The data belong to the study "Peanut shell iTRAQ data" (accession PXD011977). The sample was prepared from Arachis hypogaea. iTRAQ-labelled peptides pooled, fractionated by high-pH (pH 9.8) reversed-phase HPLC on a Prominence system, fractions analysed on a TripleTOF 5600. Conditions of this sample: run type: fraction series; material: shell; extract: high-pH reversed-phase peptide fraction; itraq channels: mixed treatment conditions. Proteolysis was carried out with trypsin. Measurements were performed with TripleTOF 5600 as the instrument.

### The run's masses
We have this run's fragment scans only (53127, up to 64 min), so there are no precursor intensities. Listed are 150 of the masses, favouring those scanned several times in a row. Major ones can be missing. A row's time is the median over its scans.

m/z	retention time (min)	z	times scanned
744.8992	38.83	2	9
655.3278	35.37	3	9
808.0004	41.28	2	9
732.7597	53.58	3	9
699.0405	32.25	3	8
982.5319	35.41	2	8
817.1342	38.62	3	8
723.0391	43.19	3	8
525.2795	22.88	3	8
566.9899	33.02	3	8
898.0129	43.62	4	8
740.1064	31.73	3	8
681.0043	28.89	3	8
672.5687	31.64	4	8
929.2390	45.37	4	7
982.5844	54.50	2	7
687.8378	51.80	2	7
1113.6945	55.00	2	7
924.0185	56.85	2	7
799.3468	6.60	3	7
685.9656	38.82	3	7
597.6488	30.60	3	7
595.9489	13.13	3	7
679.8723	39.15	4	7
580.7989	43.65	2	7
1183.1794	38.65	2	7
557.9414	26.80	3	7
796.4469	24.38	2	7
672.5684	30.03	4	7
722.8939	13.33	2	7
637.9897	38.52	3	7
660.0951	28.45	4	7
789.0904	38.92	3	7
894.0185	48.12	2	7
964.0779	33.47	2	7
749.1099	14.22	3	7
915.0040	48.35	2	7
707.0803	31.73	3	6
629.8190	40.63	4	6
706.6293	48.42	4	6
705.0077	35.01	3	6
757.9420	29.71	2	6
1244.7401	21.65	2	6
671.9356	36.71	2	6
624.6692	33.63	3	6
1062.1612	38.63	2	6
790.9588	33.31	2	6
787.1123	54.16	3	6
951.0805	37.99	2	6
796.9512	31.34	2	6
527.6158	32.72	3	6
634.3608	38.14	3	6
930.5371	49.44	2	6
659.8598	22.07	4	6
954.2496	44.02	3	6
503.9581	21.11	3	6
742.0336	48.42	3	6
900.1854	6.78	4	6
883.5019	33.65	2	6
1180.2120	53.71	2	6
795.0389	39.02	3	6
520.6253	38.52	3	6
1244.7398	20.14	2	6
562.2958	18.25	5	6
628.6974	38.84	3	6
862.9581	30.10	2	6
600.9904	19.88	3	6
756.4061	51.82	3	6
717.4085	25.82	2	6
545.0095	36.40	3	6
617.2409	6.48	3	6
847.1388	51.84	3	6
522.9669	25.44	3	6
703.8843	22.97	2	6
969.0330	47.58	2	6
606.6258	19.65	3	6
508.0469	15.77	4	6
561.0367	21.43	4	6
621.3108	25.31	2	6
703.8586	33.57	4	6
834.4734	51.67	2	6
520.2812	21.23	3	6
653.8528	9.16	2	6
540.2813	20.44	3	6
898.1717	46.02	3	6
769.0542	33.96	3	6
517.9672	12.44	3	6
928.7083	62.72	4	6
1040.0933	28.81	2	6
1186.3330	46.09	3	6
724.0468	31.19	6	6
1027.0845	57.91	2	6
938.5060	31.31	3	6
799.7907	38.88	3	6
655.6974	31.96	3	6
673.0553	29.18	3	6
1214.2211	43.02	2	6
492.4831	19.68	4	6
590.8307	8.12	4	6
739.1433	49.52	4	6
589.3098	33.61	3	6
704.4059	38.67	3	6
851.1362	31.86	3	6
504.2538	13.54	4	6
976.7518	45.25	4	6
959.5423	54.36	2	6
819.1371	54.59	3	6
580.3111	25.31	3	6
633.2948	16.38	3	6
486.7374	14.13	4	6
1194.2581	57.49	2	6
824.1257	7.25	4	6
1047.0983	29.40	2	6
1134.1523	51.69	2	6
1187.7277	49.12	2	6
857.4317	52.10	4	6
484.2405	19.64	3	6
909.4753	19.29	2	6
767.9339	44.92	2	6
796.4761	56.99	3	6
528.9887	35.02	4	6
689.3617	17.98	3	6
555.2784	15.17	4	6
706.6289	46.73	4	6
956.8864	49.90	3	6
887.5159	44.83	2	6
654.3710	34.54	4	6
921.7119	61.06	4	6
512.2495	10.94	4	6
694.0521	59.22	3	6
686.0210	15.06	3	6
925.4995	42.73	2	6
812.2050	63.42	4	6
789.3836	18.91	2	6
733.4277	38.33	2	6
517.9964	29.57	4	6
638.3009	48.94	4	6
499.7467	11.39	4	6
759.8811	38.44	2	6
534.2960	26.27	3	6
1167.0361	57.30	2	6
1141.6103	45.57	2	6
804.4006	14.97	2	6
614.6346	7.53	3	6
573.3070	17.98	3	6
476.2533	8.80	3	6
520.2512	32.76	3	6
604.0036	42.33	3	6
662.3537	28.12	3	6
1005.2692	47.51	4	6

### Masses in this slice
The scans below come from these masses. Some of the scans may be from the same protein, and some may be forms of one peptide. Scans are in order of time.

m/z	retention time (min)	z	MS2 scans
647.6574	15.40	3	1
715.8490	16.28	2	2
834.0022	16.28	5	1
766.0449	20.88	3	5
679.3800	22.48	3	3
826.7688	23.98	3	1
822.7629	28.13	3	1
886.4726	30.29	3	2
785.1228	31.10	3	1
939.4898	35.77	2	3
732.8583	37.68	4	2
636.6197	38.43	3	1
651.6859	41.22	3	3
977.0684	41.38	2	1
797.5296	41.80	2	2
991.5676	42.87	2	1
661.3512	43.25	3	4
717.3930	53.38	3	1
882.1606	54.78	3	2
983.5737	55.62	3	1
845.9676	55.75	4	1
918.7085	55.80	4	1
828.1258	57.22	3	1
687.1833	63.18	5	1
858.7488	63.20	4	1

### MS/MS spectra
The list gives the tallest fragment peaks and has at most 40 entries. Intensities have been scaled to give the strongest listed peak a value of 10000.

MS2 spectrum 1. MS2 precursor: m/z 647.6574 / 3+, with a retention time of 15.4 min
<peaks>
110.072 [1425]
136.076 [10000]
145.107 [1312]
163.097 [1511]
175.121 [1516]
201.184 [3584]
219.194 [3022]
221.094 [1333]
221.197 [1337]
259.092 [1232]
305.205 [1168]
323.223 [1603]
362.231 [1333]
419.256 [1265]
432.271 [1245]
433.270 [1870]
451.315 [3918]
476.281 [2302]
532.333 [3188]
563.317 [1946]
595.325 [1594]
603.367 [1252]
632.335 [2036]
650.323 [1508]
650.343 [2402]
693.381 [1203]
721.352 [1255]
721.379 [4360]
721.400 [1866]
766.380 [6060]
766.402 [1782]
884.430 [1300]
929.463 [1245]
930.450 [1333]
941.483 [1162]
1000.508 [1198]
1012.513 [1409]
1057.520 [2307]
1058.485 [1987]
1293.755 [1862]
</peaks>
Proposed peptides:
  [+304.2054]-GNSSAYGAYGNYSLGR, probability 99%
Source protein: K Homology domain-containing protein (Ahy_B04g073237, A0A444ZQ39)
Fragment ions: 136.076 is imm(Y); 175.121 is y(1); 221.094 is internal YG; 362.231 is b(1); 476.281 is b(2); 563.317 is b(3); 595.325 is y(5); 632.335 is b(4)-H2O; 650.343 is b(4); 721.379 is b(5); 766.380 is y(7); 884.430 is b(6); 929.463 is y(8); 941.483 is b(7); 1000.508 is y(9); 1012.513 is b(8); 1057.520 is y(10)

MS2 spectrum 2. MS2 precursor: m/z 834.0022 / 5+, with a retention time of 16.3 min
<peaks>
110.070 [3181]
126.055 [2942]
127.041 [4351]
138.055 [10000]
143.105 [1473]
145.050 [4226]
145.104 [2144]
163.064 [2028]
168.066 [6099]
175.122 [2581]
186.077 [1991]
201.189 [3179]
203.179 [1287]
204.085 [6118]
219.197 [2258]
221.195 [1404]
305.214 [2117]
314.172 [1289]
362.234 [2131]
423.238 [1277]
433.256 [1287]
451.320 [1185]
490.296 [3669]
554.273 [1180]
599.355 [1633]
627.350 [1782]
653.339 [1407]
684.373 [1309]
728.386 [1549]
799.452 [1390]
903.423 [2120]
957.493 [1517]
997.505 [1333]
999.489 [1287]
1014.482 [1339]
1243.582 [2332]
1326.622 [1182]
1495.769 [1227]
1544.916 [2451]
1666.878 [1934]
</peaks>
Proposed peptides: unknown

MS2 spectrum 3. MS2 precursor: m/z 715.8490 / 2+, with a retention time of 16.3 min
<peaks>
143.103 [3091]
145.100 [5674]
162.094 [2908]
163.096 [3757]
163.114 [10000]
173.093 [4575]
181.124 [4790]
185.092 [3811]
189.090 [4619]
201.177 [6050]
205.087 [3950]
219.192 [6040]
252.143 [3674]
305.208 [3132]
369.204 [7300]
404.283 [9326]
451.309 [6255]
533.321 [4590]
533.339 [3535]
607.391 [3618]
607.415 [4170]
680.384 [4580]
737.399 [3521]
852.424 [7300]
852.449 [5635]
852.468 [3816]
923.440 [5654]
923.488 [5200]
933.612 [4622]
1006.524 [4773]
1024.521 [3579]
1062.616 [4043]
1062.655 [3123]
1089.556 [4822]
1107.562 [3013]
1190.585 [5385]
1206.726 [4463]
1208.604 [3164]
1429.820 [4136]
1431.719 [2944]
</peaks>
Proposed peptides:
  [+304.2054]-VEFGDATTTAD, probability 99%
Source protein: Pyrophosphate--fructose 6-phosphate 1-phosphotransferase subunit alpha (PFP-ALPHA, A0A444XAW9)
Fragment ions: 404.283 is b(1); 533.321 is b(2); 680.384 is b(3); 737.399 is b(4); 852.449 is b(5); 923.488 is b(6); 1006.524 is b(7)-H2O; 1024.521 is b(7); 1107.562 is b(8)-H2O; 1208.604 is b(9)-H2O

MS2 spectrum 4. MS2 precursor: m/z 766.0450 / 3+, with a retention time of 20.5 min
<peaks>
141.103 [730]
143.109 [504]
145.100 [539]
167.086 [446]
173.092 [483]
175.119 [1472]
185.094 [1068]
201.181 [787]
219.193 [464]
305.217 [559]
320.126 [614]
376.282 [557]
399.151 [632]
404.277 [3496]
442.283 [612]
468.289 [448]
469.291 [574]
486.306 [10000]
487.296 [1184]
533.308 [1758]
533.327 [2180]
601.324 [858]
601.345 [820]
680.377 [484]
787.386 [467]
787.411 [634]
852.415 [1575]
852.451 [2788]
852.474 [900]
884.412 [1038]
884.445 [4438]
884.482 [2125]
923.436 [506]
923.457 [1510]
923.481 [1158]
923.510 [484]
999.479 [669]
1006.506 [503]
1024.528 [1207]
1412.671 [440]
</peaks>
Relative to scan 3, this peptide measures about 865.43 Da heavier. Shared peaks include scan 3's b(1), b(2), b(5), b(6) and b(7).
Proposed peptides:
  [+304.2054]-VEFGDATTTADPADDPTIR, probability 99%
Source protein: Pyrophosphate--fructose 6-phosphate 1-phosphotransferase subunit alpha (PFP-ALPHA, A0A444XAW9)
Fragment ions: 173.092 is internal AT; 175.119 is y(1); 320.126 is internal FGD; 376.282 is a(1); 399.151 is internal DPAD; 404.277 is b(1); 468.289 is y(4)-H2O; 486.306 is y(4); 533.327 is b(2); 601.324 is y(5); 787.386 is y(7); 852.451 is b(5); 884.445 is y(8); 923.481 is b(6); 999.479 is y(9); 1006.506 is b(7)-H2O; 1024.528 is b(7); 1412.671 is b(11)

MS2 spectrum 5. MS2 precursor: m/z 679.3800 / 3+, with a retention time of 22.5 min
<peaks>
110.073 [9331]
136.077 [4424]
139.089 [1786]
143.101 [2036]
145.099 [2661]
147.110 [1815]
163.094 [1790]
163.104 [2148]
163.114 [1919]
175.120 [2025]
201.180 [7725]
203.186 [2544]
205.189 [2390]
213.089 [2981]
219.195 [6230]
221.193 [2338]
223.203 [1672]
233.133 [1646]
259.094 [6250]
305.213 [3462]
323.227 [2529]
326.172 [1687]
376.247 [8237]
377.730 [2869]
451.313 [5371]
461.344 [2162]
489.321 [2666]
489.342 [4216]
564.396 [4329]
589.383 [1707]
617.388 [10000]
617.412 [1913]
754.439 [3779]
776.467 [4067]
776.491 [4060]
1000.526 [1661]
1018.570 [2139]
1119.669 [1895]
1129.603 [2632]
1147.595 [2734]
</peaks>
Proposed peptides:
  [+304.2054]-ALQHYTELPDIK[+304.2054], probability 99%
Source protein: Clathrin heavy chain (Ahy_A07g031850, A0A445C5B9)
Fragment ions: 110.073 is imm(H); 136.077 is imm(Y); 305.213 is tag ion; 326.172 is internal LPD; 376.247 is b(1); 377.730 is b(4)^2; 451.313 is y(1); 461.344 is a(2); 489.342 is b(2); 564.396 is y(2); 589.383 is a(3); 617.388 is b(3); 754.439 is b(4); 776.491 is y(4); 1000.526 is b(6)-H2O; 1018.570 is b(6); 1119.669 is y(7); 1129.603 is b(7)-H2O; 1147.595 is b(7)

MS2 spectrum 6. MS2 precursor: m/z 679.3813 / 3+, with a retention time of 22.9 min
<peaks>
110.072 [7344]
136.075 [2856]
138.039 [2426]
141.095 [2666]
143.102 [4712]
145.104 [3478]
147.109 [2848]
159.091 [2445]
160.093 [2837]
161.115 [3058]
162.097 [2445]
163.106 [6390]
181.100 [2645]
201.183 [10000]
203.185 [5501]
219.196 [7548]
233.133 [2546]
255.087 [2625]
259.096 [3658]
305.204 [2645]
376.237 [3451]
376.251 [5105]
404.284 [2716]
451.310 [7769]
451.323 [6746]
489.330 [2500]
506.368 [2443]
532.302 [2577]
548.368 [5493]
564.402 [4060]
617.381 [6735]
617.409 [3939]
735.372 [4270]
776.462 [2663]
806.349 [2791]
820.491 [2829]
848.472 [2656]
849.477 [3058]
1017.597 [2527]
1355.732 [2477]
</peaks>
The same precursor as scan 5 and at about the same time. The peaks in common include that scan's b(1), b(2), b(3), y(1) and y(2).
Proposed peptides:
  [+304.2054]-ALQHYTELPDIK[+304.2054], probability 90%
Source protein: Clathrin heavy chain (Ahy_A07g031850, A0A445C5B9)
Fragment ions: 110.072 is imm(H); 136.075 is imm(Y); 376.251 is b(1); 451.323 is y(1); 489.330 is b(2); 564.402 is y(2); 617.381 is b(3)

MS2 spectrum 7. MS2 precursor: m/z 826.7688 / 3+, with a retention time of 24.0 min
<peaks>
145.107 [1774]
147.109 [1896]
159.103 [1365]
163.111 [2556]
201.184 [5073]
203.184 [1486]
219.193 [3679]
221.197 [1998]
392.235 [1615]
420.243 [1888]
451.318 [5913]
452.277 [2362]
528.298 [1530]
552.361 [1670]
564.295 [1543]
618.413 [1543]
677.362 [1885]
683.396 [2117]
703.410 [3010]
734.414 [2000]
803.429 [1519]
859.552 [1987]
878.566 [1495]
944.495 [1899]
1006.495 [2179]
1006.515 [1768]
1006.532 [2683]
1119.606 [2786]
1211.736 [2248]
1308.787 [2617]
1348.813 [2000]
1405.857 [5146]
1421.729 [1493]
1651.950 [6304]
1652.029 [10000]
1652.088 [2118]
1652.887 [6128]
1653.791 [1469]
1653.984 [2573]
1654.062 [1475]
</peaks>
Proposed peptides:
  [+304.2054]-DSGIGSQGITNSINM[+15.9949]MTK[+304.2054], probability 55%
  [+304.2054]-DSGIGSQGITNSINMM[+15.9949]TK[+304.2054], probability 40%
Too few site-determining ions to place the modification firmly.
Source protein: NADP-dependent glyceraldehyde-3-phosphate dehydrogenase (Ahy_B01g055207, A0A445AVK1)
Fragment ions (best match): 420.243 is b(1); 451.318 is y(1); 552.361 is y(2); 564.295 is b(3); 683.396 is y(3); 803.429 is b(6)-H2O; 944.495 is y(5); 1006.515 is b(8); 1119.606 is b(9); 1421.729 is b(12)

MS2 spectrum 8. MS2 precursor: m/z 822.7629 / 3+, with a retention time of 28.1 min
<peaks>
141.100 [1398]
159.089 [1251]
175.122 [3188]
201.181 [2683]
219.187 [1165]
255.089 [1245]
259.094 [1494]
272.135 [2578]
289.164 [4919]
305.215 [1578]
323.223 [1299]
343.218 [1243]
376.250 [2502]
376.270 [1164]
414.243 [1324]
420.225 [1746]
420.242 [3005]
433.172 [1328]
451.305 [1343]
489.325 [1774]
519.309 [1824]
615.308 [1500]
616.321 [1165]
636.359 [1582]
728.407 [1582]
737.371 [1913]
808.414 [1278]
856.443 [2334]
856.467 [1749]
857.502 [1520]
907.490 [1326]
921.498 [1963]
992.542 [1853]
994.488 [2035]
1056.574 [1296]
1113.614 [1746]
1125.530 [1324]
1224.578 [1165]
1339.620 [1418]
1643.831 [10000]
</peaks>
Proposed peptides:
  [+304.2054]-AIM[+15.9949]IGDAMETGTVQINSAPAR, probability 99%
Source protein: NADP-dependent glyceraldehyde-3-phosphate dehydrogenase (Ahy_B01g055207, A0A445AVK1)
Fragment ions: 175.122 is y(1); 305.215 is tag ion; 376.250 is b(1); 414.243 is y(4); 420.225 is y(8)-NH3^2; 433.172 is internal M[+15.9949]IGD; 489.325 is b(2); 636.359 is b(3); 728.407 is y(7); 856.467 is y(8); 857.502 is b(6)-CH4SO; 921.498 is b(6); 992.542 is b(7); 1056.574 is y(10); 1113.614 is y(11)

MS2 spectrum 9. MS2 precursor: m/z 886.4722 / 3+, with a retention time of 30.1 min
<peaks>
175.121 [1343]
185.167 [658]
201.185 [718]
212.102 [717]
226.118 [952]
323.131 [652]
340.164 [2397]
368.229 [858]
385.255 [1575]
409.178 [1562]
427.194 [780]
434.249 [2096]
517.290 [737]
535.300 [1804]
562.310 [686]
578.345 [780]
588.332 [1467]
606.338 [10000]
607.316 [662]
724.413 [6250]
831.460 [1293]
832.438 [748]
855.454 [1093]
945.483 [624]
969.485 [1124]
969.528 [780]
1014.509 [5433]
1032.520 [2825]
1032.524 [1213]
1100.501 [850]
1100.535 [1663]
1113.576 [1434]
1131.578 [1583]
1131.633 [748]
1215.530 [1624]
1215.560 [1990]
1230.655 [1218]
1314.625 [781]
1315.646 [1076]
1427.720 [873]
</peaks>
Proposed peptides:
  [+304.2054]-ETAPQNSVVIVDMNMPNQPLR, probability 99%
Source protein: Clathrin heavy chain (Ahy_A07g031850, A0A445C5B9)
Fragment ions: 175.121 is y(1); 212.102 is internal PN; 226.118 is internal PQ; 368.229 is y(3)-NH3; 385.255 is y(3); 427.194 is internal PQNS; 434.249 is b(1); 517.290 is b(2)-H2O; 535.300 is b(2); 578.345 is a(3); 588.332 is b(3)-H2O; 606.338 is b(3); 724.413 is y(6); 831.460 is b(5); 855.454 is y(7); 945.483 is b(6); 969.485 is y(8); 1014.509 is b(7)-H2O; 1032.524 is b(7); 1100.535 is y(9); 1113.576 is b(8)-H2O; 1131.578 is b(8); 1215.560 is y(10); 1230.655 is b(9); 1314.625 is y(11); 1427.720 is y(12)

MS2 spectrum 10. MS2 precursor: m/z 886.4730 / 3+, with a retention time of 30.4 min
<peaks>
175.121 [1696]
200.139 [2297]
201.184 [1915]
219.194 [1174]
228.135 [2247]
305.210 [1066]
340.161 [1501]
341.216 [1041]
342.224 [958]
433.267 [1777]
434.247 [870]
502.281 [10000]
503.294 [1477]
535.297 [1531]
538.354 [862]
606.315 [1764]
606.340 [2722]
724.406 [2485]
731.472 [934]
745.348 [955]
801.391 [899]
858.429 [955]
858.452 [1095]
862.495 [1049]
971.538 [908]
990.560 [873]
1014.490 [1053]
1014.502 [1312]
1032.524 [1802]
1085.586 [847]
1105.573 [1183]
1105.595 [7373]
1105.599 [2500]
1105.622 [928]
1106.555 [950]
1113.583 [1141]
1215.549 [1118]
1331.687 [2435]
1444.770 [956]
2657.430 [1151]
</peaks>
The same precursor as scan 9 and at about the same time. The peaks in common include that scan's b(1), b(2), b(3), b(7), y(1), y(6) and y(10).
Proposed peptides:
  [+304.2054]-ETAPQNSVVIVDMNMPNQPLR, probability 90%
Source protein: Clathrin heavy chain (Ahy_A07g031850, A0A445C5B9)
Fragment ions: 175.121 is y(1); 305.210 is tag ion; 340.161 is internal PQN; 434.247 is b(1); 535.297 is b(2); 606.340 is b(3); 724.406 is y(6); 1014.502 is b(7)-H2O; 1032.524 is b(7); 1113.583 is b(8)-H2O; 1215.549 is y(10)

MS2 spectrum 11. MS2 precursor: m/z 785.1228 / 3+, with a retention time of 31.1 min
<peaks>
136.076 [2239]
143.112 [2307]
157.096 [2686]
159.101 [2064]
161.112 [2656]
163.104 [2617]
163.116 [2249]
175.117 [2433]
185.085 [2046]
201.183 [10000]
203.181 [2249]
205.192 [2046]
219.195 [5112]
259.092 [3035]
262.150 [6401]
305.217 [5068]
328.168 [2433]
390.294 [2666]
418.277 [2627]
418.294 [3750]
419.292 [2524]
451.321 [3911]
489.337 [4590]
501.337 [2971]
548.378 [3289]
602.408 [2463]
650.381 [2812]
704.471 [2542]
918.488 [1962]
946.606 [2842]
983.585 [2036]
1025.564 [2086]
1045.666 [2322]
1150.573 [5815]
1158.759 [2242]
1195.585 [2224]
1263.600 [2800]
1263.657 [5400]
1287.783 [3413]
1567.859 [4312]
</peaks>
Proposed peptides:
  [+304.2054]-LTMVSTEEIVLERPK[+304.2054], probability 99%
Source protein: Eukaryotic translation initiation factor 3 subunit G (Ahy_A03g011034, A0A445DPD6)
Fragment ions: 418.294 is b(1); 451.321 is y(1); 501.337 is b(2)-H2O; 548.378 is y(2); 650.381 is b(3); 704.471 is y(3); 946.606 is y(5); 1045.666 is y(6); 1158.759 is y(7); 1287.783 is y(8)

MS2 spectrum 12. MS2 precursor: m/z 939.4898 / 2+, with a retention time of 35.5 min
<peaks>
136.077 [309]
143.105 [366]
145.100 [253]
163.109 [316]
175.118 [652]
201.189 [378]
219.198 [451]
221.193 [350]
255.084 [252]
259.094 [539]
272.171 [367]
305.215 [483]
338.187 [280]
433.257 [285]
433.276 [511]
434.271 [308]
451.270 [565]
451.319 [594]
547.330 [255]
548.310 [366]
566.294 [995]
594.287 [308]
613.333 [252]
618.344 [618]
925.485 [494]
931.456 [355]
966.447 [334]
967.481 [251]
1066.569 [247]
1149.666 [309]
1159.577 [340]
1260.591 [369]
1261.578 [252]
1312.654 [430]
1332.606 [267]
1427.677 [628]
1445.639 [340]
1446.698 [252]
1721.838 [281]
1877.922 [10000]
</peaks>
Proposed peptides:
  [+304.2054]-QNATSFLMDDIYR, probability 99%
Source protein: Pyrophosphate--fructose 6-phosphate 1-phosphotransferase subunit alpha (PFP-ALPHA, A0A444XAW9)
Fragment ions: 136.077 is imm(Y); 175.118 is y(1); 305.215 is tag ion; 338.187 is y(2); 433.257 is y(3)-H2O; 433.276 is b(1); 451.270 is y(3); 566.294 is y(4); 618.344 is b(3); 1066.569 is b(7); 1260.591 is y(10); 1312.654 is b(9); 1427.677 is b(10)

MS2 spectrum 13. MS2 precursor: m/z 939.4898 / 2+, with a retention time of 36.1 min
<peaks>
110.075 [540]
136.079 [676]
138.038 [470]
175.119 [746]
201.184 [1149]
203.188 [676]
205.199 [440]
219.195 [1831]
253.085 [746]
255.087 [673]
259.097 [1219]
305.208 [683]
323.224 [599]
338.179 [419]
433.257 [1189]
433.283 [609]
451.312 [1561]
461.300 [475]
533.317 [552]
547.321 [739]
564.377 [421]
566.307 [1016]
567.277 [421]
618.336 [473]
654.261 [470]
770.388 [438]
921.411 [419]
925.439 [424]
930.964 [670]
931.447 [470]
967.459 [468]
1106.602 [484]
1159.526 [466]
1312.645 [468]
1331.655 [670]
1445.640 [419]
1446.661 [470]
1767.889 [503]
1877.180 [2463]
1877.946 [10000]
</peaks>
The same precursor as scan 12. Shared peaks include scan 12's b(9), y(1) and y(2).
Proposed peptides:
  [+304.2054]-QNATSFLMDDIYR, probability 90%
Source protein: Pyrophosphate--fructose 6-phosphate 1-phosphotransferase subunit alpha (PFP-ALPHA, A0A444XAW9)
Fragment ions: 175.119 is y(1); 338.179 is y(2); 433.257 is y(3)-H2O; 547.321 is b(2); 925.439 is y(7); 930.964 is precursor-NH3^2; 1159.526 is y(9); 1312.645 is b(9); 1331.655 is y(11)

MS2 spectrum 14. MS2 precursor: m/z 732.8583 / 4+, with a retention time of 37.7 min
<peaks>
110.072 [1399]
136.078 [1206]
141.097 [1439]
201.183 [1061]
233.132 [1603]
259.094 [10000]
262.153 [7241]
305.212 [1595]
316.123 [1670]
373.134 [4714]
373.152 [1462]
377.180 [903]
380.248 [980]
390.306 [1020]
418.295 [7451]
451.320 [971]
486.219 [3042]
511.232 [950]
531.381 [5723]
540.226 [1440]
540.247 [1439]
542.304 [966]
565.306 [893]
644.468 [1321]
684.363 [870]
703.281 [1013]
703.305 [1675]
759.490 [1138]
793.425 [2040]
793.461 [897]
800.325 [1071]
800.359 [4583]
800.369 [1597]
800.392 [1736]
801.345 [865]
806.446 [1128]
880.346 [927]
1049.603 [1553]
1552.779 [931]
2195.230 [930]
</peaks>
Proposed peptides:
  [+304.2054]-IIIDSNN[+0.9840]NPEHFLTTNPYYDSR, probability 25%
  [+304.2054]-IIIDSN[+0.9840]NNPEHFLTTNPYYDSR, probability 25%
  [+304.2054]-IIIDSNNN[+0.9840]PEHFLTTNPYYDSR, probability 20%
  [+304.2054]-IIIDSNNNPEHFLTTNPYYDSR at M+1, probability 10%
Source protein: Clathrin heavy chain (Ahy_A07g031850, A0A445C5B9), if the peptide is right
Fragment ions (best match): 110.072 is imm(H); 136.078 is imm(Y); 262.153 is y(2); 305.212 is tag ion; 377.180 is y(3); 390.306 is a(1); 418.295 is b(1); 511.232 is internal PEHF; 531.381 is b(2); 540.247 is y(4); 644.468 is b(3); 703.305 is y(5); 759.490 is b(4); 800.359 is y(6); 1552.779 is b(11)

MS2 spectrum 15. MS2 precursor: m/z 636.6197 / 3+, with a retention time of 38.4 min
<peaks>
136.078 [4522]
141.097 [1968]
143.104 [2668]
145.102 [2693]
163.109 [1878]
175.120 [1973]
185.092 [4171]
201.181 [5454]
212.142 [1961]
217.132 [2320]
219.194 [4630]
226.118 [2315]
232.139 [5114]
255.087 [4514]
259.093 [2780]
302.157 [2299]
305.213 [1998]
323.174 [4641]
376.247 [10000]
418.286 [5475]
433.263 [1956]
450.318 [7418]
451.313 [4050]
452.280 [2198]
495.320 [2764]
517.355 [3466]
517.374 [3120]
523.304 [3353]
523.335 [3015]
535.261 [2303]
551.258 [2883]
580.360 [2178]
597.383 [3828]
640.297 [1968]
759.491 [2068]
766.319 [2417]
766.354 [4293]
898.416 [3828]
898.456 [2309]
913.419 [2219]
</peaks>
Proposed peptides:
  [+304.2054]-AFMEDPFGASGFDGR, probability 99%
Source protein: Uncharacterized protein (Ahy_A01g003701, A0A445ETZ8)
Fragment ions: 175.120 is y(1); 232.139 is y(2); 305.213 is tag ion; 376.247 is b(1); 495.320 is a(2); 551.258 is y(5); 766.354 is y(8); 898.416 is b(5); 913.419 is y(9)

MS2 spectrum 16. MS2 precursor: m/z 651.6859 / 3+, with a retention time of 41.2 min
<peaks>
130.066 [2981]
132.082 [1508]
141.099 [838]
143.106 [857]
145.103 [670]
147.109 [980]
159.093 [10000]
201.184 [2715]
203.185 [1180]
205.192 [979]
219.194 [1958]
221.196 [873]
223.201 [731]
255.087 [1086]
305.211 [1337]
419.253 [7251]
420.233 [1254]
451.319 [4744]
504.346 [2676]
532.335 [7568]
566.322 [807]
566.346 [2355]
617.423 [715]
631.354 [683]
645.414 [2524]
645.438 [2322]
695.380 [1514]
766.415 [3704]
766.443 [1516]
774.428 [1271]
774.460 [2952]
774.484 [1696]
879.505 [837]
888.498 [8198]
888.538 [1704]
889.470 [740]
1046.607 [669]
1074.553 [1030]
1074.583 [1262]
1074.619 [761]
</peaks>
Proposed peptides:
  [+304.2054]-NLLENWLAEDK[+304.2054], probability 99%
Source protein: Clathrin heavy chain (Ahy_A07g031850, A0A445C5B9)
Fragment ions: 159.093 is imm(W); 305.211 is tag ion; 419.253 is b(1); 451.319 is y(1); 504.346 is a(2); 532.335 is b(2); 566.346 is y(2); 617.423 is a(3); 645.414 is b(3); 695.380 is y(3); 766.415 is y(4); 774.460 is b(4); 879.505 is y(5); 888.498 is b(5); 1074.583 is b(6)

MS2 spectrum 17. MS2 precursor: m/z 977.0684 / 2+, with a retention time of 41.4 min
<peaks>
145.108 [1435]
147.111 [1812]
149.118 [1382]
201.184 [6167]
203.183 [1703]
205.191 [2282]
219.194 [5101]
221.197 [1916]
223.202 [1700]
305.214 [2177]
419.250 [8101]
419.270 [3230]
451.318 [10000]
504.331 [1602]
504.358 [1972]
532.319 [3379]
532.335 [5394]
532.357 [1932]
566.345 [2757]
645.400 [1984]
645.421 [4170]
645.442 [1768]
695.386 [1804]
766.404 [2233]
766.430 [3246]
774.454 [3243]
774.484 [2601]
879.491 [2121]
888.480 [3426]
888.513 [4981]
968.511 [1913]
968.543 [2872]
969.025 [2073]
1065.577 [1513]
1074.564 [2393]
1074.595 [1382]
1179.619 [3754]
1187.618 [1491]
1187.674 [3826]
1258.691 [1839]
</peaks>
Same neutral mass as scan 16, at another charge and at about the same time. Shared peaks include scan 16's b(3), b(4), b(5), b(6), y(1), y(2), y(3) and y(4).
Proposed peptides:
  [+304.2054]-NLLENWLAEDK[+304.2054], probability 99%
Source protein: Clathrin heavy chain (Ahy_A07g031850, A0A445C5B9)
Fragment ions: 305.214 is tag ion; 419.250 is b(1); 451.318 is y(1); 532.335 is b(2); 566.345 is y(2); 645.421 is b(3); 695.386 is y(3); 766.430 is y(4); 774.454 is b(4); 888.513 is b(5); 968.543 is precursor-NH3^2; 1065.577 is y(6); 1074.595 is b(6); 1179.619 is y(7); 1187.674 is b(7); 1258.691 is b(8)

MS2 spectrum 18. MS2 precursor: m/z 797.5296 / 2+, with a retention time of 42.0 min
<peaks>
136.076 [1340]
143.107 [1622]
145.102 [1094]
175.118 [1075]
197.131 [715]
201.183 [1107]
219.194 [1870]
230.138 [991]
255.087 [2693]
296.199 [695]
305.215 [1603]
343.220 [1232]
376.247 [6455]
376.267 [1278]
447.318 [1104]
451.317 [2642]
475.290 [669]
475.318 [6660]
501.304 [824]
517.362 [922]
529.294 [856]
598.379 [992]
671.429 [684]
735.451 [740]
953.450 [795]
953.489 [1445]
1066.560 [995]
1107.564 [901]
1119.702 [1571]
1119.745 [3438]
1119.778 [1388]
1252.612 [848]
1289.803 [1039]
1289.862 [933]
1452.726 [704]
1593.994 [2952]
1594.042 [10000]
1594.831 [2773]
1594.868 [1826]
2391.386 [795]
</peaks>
Proposed peptides:
  [+304.2054]-AVPVVLLFK[+304.2054], probability 99%
Source protein: Thioredoxin domain-containing protein (Ahy_B10g103343, A0A444X3Q7)
Fragment ions: 376.247 is b(1); 447.318 is a(2); 451.317 is y(1); 475.318 is b(2); 598.379 is y(2); 671.429 is b(4); 1119.745 is y(7); 1594.042 is precursor

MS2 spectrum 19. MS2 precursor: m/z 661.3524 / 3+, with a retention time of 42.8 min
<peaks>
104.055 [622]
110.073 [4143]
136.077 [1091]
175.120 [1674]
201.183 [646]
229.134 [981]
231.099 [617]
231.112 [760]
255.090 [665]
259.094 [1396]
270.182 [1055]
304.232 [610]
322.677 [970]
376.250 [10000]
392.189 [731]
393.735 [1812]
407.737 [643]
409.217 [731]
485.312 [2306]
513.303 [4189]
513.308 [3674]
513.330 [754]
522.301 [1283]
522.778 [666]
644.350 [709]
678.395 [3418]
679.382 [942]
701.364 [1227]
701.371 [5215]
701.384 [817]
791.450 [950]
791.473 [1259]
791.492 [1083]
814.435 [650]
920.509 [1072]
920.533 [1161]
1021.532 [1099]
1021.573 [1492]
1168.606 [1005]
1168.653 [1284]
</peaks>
Proposed peptides:
  [+304.2054]-AHMGIFTELGVLYAR, probability 99%
Source protein: Clathrin heavy chain (Ahy_A07g031850, A0A445C5B9)
Fragment ions: 104.055 is imm(M); 110.073 is imm(H); 136.077 is imm(Y); 175.120 is y(1); 229.134 is y(2)-NH3; 231.099 is internal TE; 270.182 is internal LGV; 322.677 is b(3)^2; 376.250 is b(1); 392.189 is y(3)-NH3; 407.737 is b(5)^2; 409.217 is y(3); 485.312 is a(2); 513.308 is b(2); 522.301 is y(4); 522.778 is b(7)-H2O^2; 644.350 is b(3); 678.395 is y(6); 701.371 is b(4); 791.473 is y(7); 920.509 is y(8); 1021.573 is y(9); 1168.653 is y(10)

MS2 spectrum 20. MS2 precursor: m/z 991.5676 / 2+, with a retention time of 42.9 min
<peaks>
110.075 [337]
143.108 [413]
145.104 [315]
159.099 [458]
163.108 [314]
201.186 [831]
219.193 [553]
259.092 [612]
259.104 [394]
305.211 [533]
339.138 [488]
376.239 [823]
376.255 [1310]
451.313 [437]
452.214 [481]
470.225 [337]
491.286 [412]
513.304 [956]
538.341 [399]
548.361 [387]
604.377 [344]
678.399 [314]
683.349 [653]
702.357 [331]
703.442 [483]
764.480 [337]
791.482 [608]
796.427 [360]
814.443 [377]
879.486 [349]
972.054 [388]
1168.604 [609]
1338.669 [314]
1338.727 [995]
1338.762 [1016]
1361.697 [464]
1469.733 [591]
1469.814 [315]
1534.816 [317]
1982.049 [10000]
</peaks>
The same neutral mass as scan 19, at another charge and at about the same time. Shared peaks include that scan's b(1), b(2), y(6) and y(7).
Proposed peptides:
  [+304.2054]-AHMGIFTELGVLYAR, probability 99%
Source protein: Clathrin heavy chain (Ahy_A07g031850, A0A445C5B9)
Fragment ions: 305.211 is tag ion; 376.255 is b(1); 513.304 is b(2); 678.399 is y(6); 683.349 is b(4)-H2O; 791.482 is y(7); 796.427 is b(5)-H2O; 814.443 is b(5); 1168.604 is y(10); 1338.727 is y(12); 1361.697 is b(10)

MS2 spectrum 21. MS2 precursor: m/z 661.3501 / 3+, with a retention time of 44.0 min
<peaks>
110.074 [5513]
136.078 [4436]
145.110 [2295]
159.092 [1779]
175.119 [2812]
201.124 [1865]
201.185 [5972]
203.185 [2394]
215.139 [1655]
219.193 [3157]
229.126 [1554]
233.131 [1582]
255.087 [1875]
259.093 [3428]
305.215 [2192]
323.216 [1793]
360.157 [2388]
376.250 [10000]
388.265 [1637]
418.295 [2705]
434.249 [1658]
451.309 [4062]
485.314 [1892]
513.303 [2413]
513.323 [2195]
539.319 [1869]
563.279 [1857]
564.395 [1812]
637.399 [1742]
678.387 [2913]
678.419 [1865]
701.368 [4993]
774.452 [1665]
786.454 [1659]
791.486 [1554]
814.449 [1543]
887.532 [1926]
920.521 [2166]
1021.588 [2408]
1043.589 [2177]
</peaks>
Same precursor as scan 19. Recurring here: scan 19's b(1), b(2), b(4), y(1), y(6), y(7), y(8) and y(9).
Proposed peptides:
  [+304.2054]-AHMGIFTELGVLYAR, probability 99%
Source protein: Clathrin heavy chain (Ahy_A07g031850, A0A445C5B9)
Fragment ions: 110.074 is imm(H); 136.078 is imm(Y); 175.119 is y(1); 229.126 is y(2)-NH3; 305.215 is tag ion; 376.250 is b(1); 485.314 is a(2); 513.303 is b(2); 678.387 is y(6); 701.368 is b(4); 774.452 is y(7)-NH3; 791.486 is y(7); 814.449 is b(5); 920.521 is y(8); 1021.588 is y(9)

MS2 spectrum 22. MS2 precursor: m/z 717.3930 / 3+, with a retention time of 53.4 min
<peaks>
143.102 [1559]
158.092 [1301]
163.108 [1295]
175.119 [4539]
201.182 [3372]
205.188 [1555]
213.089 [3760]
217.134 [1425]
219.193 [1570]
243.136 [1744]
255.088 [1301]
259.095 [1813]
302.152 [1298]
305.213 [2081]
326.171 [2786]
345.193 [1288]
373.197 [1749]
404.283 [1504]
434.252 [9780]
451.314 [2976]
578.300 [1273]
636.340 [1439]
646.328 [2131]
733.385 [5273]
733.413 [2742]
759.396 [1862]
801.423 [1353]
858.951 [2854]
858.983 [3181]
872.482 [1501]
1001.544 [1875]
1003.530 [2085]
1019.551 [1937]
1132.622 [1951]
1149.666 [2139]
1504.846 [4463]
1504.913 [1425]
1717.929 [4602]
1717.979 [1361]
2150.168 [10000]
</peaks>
Proposed peptides:
  [+304.2054]-EPDLLELFRPFGAVSR, probability 90%
Source protein: Eukaryotic translation initiation factor 3 subunit G (Ahy_A03g011034, A0A445DPD6)
Fragment ions: 158.092 is y(1)-NH3; 175.119 is y(1); 305.213 is tag ion; 326.171 is internal PDL; 434.252 is b(1); 636.340 is y(6); 646.328 is b(3); 733.413 is y(7); 858.983 is y(15)^2; 872.482 is y(8)-NH3; 1001.544 is b(6); 1019.551 is y(9)-NH3; 1132.622 is y(10)-NH3; 1149.666 is y(10); 1504.846 is y(13)

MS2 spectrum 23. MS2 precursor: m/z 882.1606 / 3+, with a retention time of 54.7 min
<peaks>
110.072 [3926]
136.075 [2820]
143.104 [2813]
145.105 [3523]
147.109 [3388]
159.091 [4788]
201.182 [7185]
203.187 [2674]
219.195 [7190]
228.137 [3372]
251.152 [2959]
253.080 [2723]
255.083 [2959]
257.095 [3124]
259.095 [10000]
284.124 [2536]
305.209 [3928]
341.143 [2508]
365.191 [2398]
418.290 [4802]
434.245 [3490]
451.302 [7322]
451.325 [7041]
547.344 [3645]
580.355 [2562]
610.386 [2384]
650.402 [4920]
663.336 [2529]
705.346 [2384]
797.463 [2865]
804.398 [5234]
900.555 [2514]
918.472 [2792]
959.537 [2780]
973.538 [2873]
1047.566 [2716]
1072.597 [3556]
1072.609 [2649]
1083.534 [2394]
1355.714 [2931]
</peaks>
Proposed peptides:
  IHNPENVLLGFLGGSEGLFAQK[+304.2054], probability 55%
Source protein: Pyrophosphate--fructose 6-phosphate 1-phosphotransferase subunit alpha (PFP-ALPHA, A0A444XAW9), if the peptide is right
Fragment ions: 110.072 is imm(H); 251.152 is b(2); 365.191 is b(3); 451.325 is y(1); 650.402 is y(3); 804.398 is b(7)

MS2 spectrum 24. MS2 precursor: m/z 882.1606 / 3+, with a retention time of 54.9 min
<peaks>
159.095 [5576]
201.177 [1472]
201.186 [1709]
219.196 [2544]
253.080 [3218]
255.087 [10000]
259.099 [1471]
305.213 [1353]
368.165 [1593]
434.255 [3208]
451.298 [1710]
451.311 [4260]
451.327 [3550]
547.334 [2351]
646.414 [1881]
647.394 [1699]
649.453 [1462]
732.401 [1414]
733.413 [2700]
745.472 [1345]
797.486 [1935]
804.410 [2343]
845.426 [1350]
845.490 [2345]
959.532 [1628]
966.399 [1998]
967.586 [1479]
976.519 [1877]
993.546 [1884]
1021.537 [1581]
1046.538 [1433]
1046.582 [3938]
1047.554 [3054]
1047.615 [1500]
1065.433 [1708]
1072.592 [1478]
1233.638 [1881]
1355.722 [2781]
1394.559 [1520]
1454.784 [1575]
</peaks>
Proposed peptides:
  IHNPENVLLGFLGGSEGLFAQK[+304.2054], probability 60%
Source protein: Pyrophosphate--fructose 6-phosphate 1-phosphotransferase subunit alpha (PFP-ALPHA, A0A444XAW9), if the peptide is right
Fragment ions: 305.213 is tag ion; 451.311 is y(1); 797.486 is y(4); 804.410 is b(7); 967.586 is y(6)

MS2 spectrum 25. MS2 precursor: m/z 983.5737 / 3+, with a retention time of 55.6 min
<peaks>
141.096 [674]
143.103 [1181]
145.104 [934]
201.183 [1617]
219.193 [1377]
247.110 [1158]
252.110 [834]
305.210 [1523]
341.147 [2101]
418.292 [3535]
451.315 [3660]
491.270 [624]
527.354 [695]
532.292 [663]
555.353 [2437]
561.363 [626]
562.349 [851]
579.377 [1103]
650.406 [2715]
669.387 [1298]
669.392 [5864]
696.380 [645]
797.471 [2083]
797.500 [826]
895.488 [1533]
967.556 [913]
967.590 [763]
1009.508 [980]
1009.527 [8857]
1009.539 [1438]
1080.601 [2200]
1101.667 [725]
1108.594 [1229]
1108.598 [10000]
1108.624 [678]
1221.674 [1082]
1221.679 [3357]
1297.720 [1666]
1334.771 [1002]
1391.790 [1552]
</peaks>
Proposed peptides:
  [+304.2054]-IHNPENVLLGFLGGSEGLFAQK[+304.2054], probability 99%
Source protein: Pyrophosphate--fructose 6-phosphate 1-phosphotransferase subunit alpha (PFP-ALPHA, A0A444XAW9)
Fragment ions: 305.210 is tag ion; 418.292 is b(1); 451.315 is y(1); 527.354 is a(2); 555.353 is b(2); 561.363 is y(2)-H2O; 562.349 is y(2)-NH3; 579.377 is y(2); 650.406 is y(3); 669.392 is b(3); 797.471 is y(4); 895.488 is b(5); 967.590 is y(6); 1009.539 is b(6); 1080.601 is a(7); 1108.598 is b(7); 1221.679 is b(8); 1297.720 is y(10); 1334.771 is b(9); 1391.790 is b(10)

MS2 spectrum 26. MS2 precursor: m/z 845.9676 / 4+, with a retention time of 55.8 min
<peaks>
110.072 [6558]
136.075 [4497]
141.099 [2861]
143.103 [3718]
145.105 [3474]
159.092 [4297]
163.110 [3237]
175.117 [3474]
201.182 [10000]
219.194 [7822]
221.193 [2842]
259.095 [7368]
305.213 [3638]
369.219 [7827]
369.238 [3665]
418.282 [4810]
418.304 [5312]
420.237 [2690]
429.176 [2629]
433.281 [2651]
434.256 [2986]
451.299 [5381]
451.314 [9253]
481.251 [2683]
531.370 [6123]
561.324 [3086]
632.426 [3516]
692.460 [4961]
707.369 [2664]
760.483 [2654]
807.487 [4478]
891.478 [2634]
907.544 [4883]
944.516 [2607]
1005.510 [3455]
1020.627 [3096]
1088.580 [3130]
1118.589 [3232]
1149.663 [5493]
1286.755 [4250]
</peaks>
Proposed peptides:
  [+304.2054]-LLTQFLEHLVSEGSQDVHVHN[+0.9840]ALGK[+304.2054], probability 85%
Source protein: Clathrin heavy chain (Ahy_A07g031850, A0A445C5B9)
Fragment ions: 110.072 is imm(H); 305.213 is tag ion; 418.304 is b(1); 451.314 is y(1); 632.426 is b(3); 692.460 is y(4); 760.483 is b(4); 807.487 is y(5); 907.544 is b(5); 1020.627 is b(6); 1149.663 is b(7); 1286.755 is b(8)

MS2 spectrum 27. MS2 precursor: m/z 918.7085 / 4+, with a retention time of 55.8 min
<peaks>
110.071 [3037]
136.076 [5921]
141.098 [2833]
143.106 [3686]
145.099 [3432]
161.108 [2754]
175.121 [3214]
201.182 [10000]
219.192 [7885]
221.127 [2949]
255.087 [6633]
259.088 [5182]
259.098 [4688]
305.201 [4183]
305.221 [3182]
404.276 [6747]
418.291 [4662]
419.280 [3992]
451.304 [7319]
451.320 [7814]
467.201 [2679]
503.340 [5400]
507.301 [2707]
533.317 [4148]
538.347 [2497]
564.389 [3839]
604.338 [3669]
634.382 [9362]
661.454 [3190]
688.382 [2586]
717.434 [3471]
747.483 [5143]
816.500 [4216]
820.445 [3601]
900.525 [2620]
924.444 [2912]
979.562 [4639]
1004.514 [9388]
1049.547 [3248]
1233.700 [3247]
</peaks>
Proposed peptides:
  [+304.2054]-VVMIYSVSDETNEFEDSGDFVSPAQDALFR, probability 60%
Source protein: K Homology domain-containing protein (Ahy_B04g073237, A0A444ZQ39), if the peptide is right
Fragment ions: 136.076 is imm(Y); 175.121 is y(1); 404.276 is b(1); 503.340 is b(2); 634.382 is b(3); 747.483 is b(4); 820.445 is y(7); 979.562 is b(6)-H2O; 1004.514 is y(9)

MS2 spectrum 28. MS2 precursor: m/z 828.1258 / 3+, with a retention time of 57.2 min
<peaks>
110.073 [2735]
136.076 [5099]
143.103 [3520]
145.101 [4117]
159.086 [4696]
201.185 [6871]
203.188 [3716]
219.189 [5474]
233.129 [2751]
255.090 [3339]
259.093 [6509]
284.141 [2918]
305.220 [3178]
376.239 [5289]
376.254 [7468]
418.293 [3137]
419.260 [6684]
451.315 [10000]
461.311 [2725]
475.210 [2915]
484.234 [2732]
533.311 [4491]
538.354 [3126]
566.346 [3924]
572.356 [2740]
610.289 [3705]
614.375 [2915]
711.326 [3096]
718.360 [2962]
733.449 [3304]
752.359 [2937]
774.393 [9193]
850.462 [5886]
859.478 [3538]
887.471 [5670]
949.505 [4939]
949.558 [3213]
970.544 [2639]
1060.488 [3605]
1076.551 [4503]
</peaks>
Proposed peptides:
  [+304.2054]-APVYDVPSAIDILLTGSYQR, probability 55%
Source protein: Mediator of RNA polymerase II transcription subunit 14 (Ahy_B06g081219, A0A444YKN4), if the peptide is right
Fragment ions: 136.076 is imm(Y); 376.254 is b(1); 610.289 is y(5); 850.462 is b(5)

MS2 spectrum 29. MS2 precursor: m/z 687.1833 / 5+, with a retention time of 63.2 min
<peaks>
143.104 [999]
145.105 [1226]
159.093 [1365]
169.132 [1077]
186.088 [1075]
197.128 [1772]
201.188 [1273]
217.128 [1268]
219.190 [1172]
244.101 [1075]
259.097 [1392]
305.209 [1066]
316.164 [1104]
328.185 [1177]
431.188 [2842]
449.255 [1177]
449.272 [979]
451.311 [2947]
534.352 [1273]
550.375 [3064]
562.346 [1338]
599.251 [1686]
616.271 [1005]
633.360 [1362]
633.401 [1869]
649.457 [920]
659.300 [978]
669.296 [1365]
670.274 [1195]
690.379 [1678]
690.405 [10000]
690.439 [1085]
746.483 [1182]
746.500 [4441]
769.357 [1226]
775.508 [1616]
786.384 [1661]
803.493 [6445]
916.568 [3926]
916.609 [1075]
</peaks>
Proposed peptides:
  [+304.2054]-GSLAGLLPFADANAVVLDMANEVLPVVK[+304.2054], probability 90%
Source protein: Uncharacterized protein (Ahy_A01g004804, A0A445EXA4)
Fragment ions: 169.132 is internal PV-CO; 186.088 is internal AN; 197.128 is internal PV; 305.209 is tag ion; 316.164 is internal PFA; 328.185 is internal VLD; 431.188 is internal PFAD; 449.272 is b(2); 451.311 is y(1); 534.352 is a(3); 550.375 is y(2); 562.346 is b(3); 616.271 is internal PFADAN; 649.457 is y(3); 690.405 is b(5); 746.500 is y(4); 803.493 is b(6); 916.568 is b(7)

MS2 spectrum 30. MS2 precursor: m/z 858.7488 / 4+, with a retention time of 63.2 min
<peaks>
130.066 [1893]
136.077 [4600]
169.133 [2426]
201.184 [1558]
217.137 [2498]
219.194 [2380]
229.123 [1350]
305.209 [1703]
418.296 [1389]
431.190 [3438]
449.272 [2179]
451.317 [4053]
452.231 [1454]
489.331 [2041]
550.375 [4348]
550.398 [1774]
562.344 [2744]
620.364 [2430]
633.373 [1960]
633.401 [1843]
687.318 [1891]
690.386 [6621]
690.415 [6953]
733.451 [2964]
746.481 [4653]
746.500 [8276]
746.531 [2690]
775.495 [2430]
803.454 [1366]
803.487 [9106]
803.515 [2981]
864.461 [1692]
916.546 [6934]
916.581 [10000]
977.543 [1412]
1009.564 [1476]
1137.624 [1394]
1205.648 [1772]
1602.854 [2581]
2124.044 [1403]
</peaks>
Same neutral mass as scan 29, in a different charge state and at about the same time. Recurring here: scan 29's b(2), b(3), b(5), b(6), b(7), y(1), y(2) and y(4).
Proposed peptides:
  [+304.2054]-GSLAGLLPFADANAVVLDMANEVLPVVK[+304.2054], probability 90%
Source protein: Uncharacterized protein (Ahy_A01g004804, A0A445EXA4)
Fragment ions: 305.209 is tag ion; 431.190 is internal PFAD; 449.272 is b(2); 451.317 is y(1); 550.375 is y(2); 562.344 is b(3); 633.373 is b(4); 690.415 is b(5); 746.500 is y(4); 775.495 is a(6); 803.487 is b(6); 916.581 is b(7); 1602.854 is b(14)

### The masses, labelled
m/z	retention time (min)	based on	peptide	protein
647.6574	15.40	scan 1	[+304.2054]-GNSSAYGAYGNYSLGR	K Homology domain-containing protein (A0A444ZQ39)
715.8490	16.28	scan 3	[+304.2054]-VEFGDATTTAD	PFP-ALPHA
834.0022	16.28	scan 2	unknown	-
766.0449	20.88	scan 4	[+304.2054]-VEFGDATTTADPADDPTIR	PFP-ALPHA
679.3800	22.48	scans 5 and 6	[+304.2054]-ALQHYTELPDIK[+304.2054]	Clathrin heavy chain (A0A445C5B9)
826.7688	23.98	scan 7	[+304.2054]-DSGIGSQGITNSINM[+15.9949]MTK[+304.2054] (site uncertain)	NADP-dependent glyceraldehyde-3-phosphate dehydrogenase (A0A445AVK1)
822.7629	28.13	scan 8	[+304.2054]-AIM[+15.9949]IGDAMETGTVQINSAPAR	NADP-dependent glyceraldehyde-3-phosphate dehydrogenase (A0A445AVK1)
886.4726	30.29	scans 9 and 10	[+304.2054]-ETAPQNSVVIVDMNMPNQPLR	Clathrin heavy chain (A0A445C5B9)
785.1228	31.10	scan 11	[+304.2054]-LTMVSTEEIVLERPK[+304.2054]	Eukaryotic translation initiation factor 3 subunit G (A0A445DPD6)
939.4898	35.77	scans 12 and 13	[+304.2054]-QNATSFLMDDIYR	PFP-ALPHA
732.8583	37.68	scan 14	[+304.2054]-IIIDSNN[+0.9840]NPEHFLTTNPYYDSR (only a guess)	Clathrin heavy chain (A0A445C5B9), if the peptide is right
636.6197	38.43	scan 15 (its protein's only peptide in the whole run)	[+304.2054]-AFMEDPFGASGFDGR	Uncharacterized protein (A0A445ETZ8) (rests on one peptide)
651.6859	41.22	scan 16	[+304.2054]-NLLENWLAEDK[+304.2054]	Clathrin heavy chain (A0A445C5B9)
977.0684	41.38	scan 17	[+304.2054]-NLLENWLAEDK[+304.2054]	Clathrin heavy chain (A0A445C5B9)
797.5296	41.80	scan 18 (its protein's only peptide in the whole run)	[+304.2054]-AVPVVLLFK[+304.2054]	Thioredoxin domain-containing protein (A0A444X3Q7) (rests on one peptide)
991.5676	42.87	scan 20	[+304.2054]-AHMGIFTELGVLYAR	Clathrin heavy chain (A0A445C5B9)
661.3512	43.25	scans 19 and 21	[+304.2054]-AHMGIFTELGVLYAR	Clathrin heavy chain (A0A445C5B9)
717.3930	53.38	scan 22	[+304.2054]-EPDLLELFRPFGAVSR	Eukaryotic translation initiation factor 3 subunit G (A0A445DPD6)
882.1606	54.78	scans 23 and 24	IHNPENVLLGFLGGSEGLFAQK[+304.2054] (uncertain)	PFP-ALPHA, if the peptide is right
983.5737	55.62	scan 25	[+304.2054]-IHNPENVLLGFLGGSEGLFAQK[+304.2054]	PFP-ALPHA
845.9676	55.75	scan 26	[+304.2054]-LLTQFLEHLVSEGSQDVHVHN[+0.9840]ALGK[+304.2054]	Clathrin heavy chain (A0A445C5B9)
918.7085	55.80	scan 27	[+304.2054]-VVMIYSVSDETNEFEDSGDFVSPAQDALFR (uncertain)	K Homology domain-containing protein (A0A444ZQ39), if the peptide is right
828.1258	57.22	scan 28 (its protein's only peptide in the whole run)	[+304.2054]-APVYDVPSAIDILLTGSYQR (uncertain)	Mediator of RNA polymerase II transcription subunit 14 (A0A444YKN4), if the peptide is right (rests on one peptide)
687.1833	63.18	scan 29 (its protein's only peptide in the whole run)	[+304.2054]-GSLAGLLPFADANAVVLDMANEVLPVVK[+304.2054]	Uncharacterized protein (A0A445EXA4) (rests on one peptide)
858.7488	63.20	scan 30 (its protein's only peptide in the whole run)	[+304.2054]-GSLAGLLPFADANAVVLDMANEVLPVVK[+304.2054]	Uncharacterized protein (A0A445EXA4) (rests on one peptide)

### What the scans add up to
- Scans 3, 4, 12, 13 and 25: 4 peptides of Pyrophosphate--fructose 6-phosphate 1-phosphotransferase subunit alpha (PFP-ALPHA, A0A444XAW9). These scans cover residues 71-89, 149-170 and 559-571 of its 652 residues. Scans 23 and 24 may belong here too.
- Scans 5, 6, 9, 10, 16, 17, 19, 20, 21 and 26: 5 peptides of Clathrin heavy chain (Ahy_A07g031850, A0A445C5B9). These scans cover residues 43-63, 459-469, 640-651, 871-895 and 1326-1340 of its 1708 residues. Scan 14 may belong here too.
- Scans 7 and 8: 2 peptides of NADP-dependent glyceraldehyde-3-phosphate dehydrogenase (Ahy_B01g055207, A0A445AVK1). These scans cover residues 431-451 and 463-480 of its 496 residues.
- Scans 11 and 22: 2 peptides of Eukaryotic translation initiation factor 3 subunit G (Ahy_A03g011034, A0A445DPD6). These scans cover residues 104-118 and 230-245 of its 298 residues.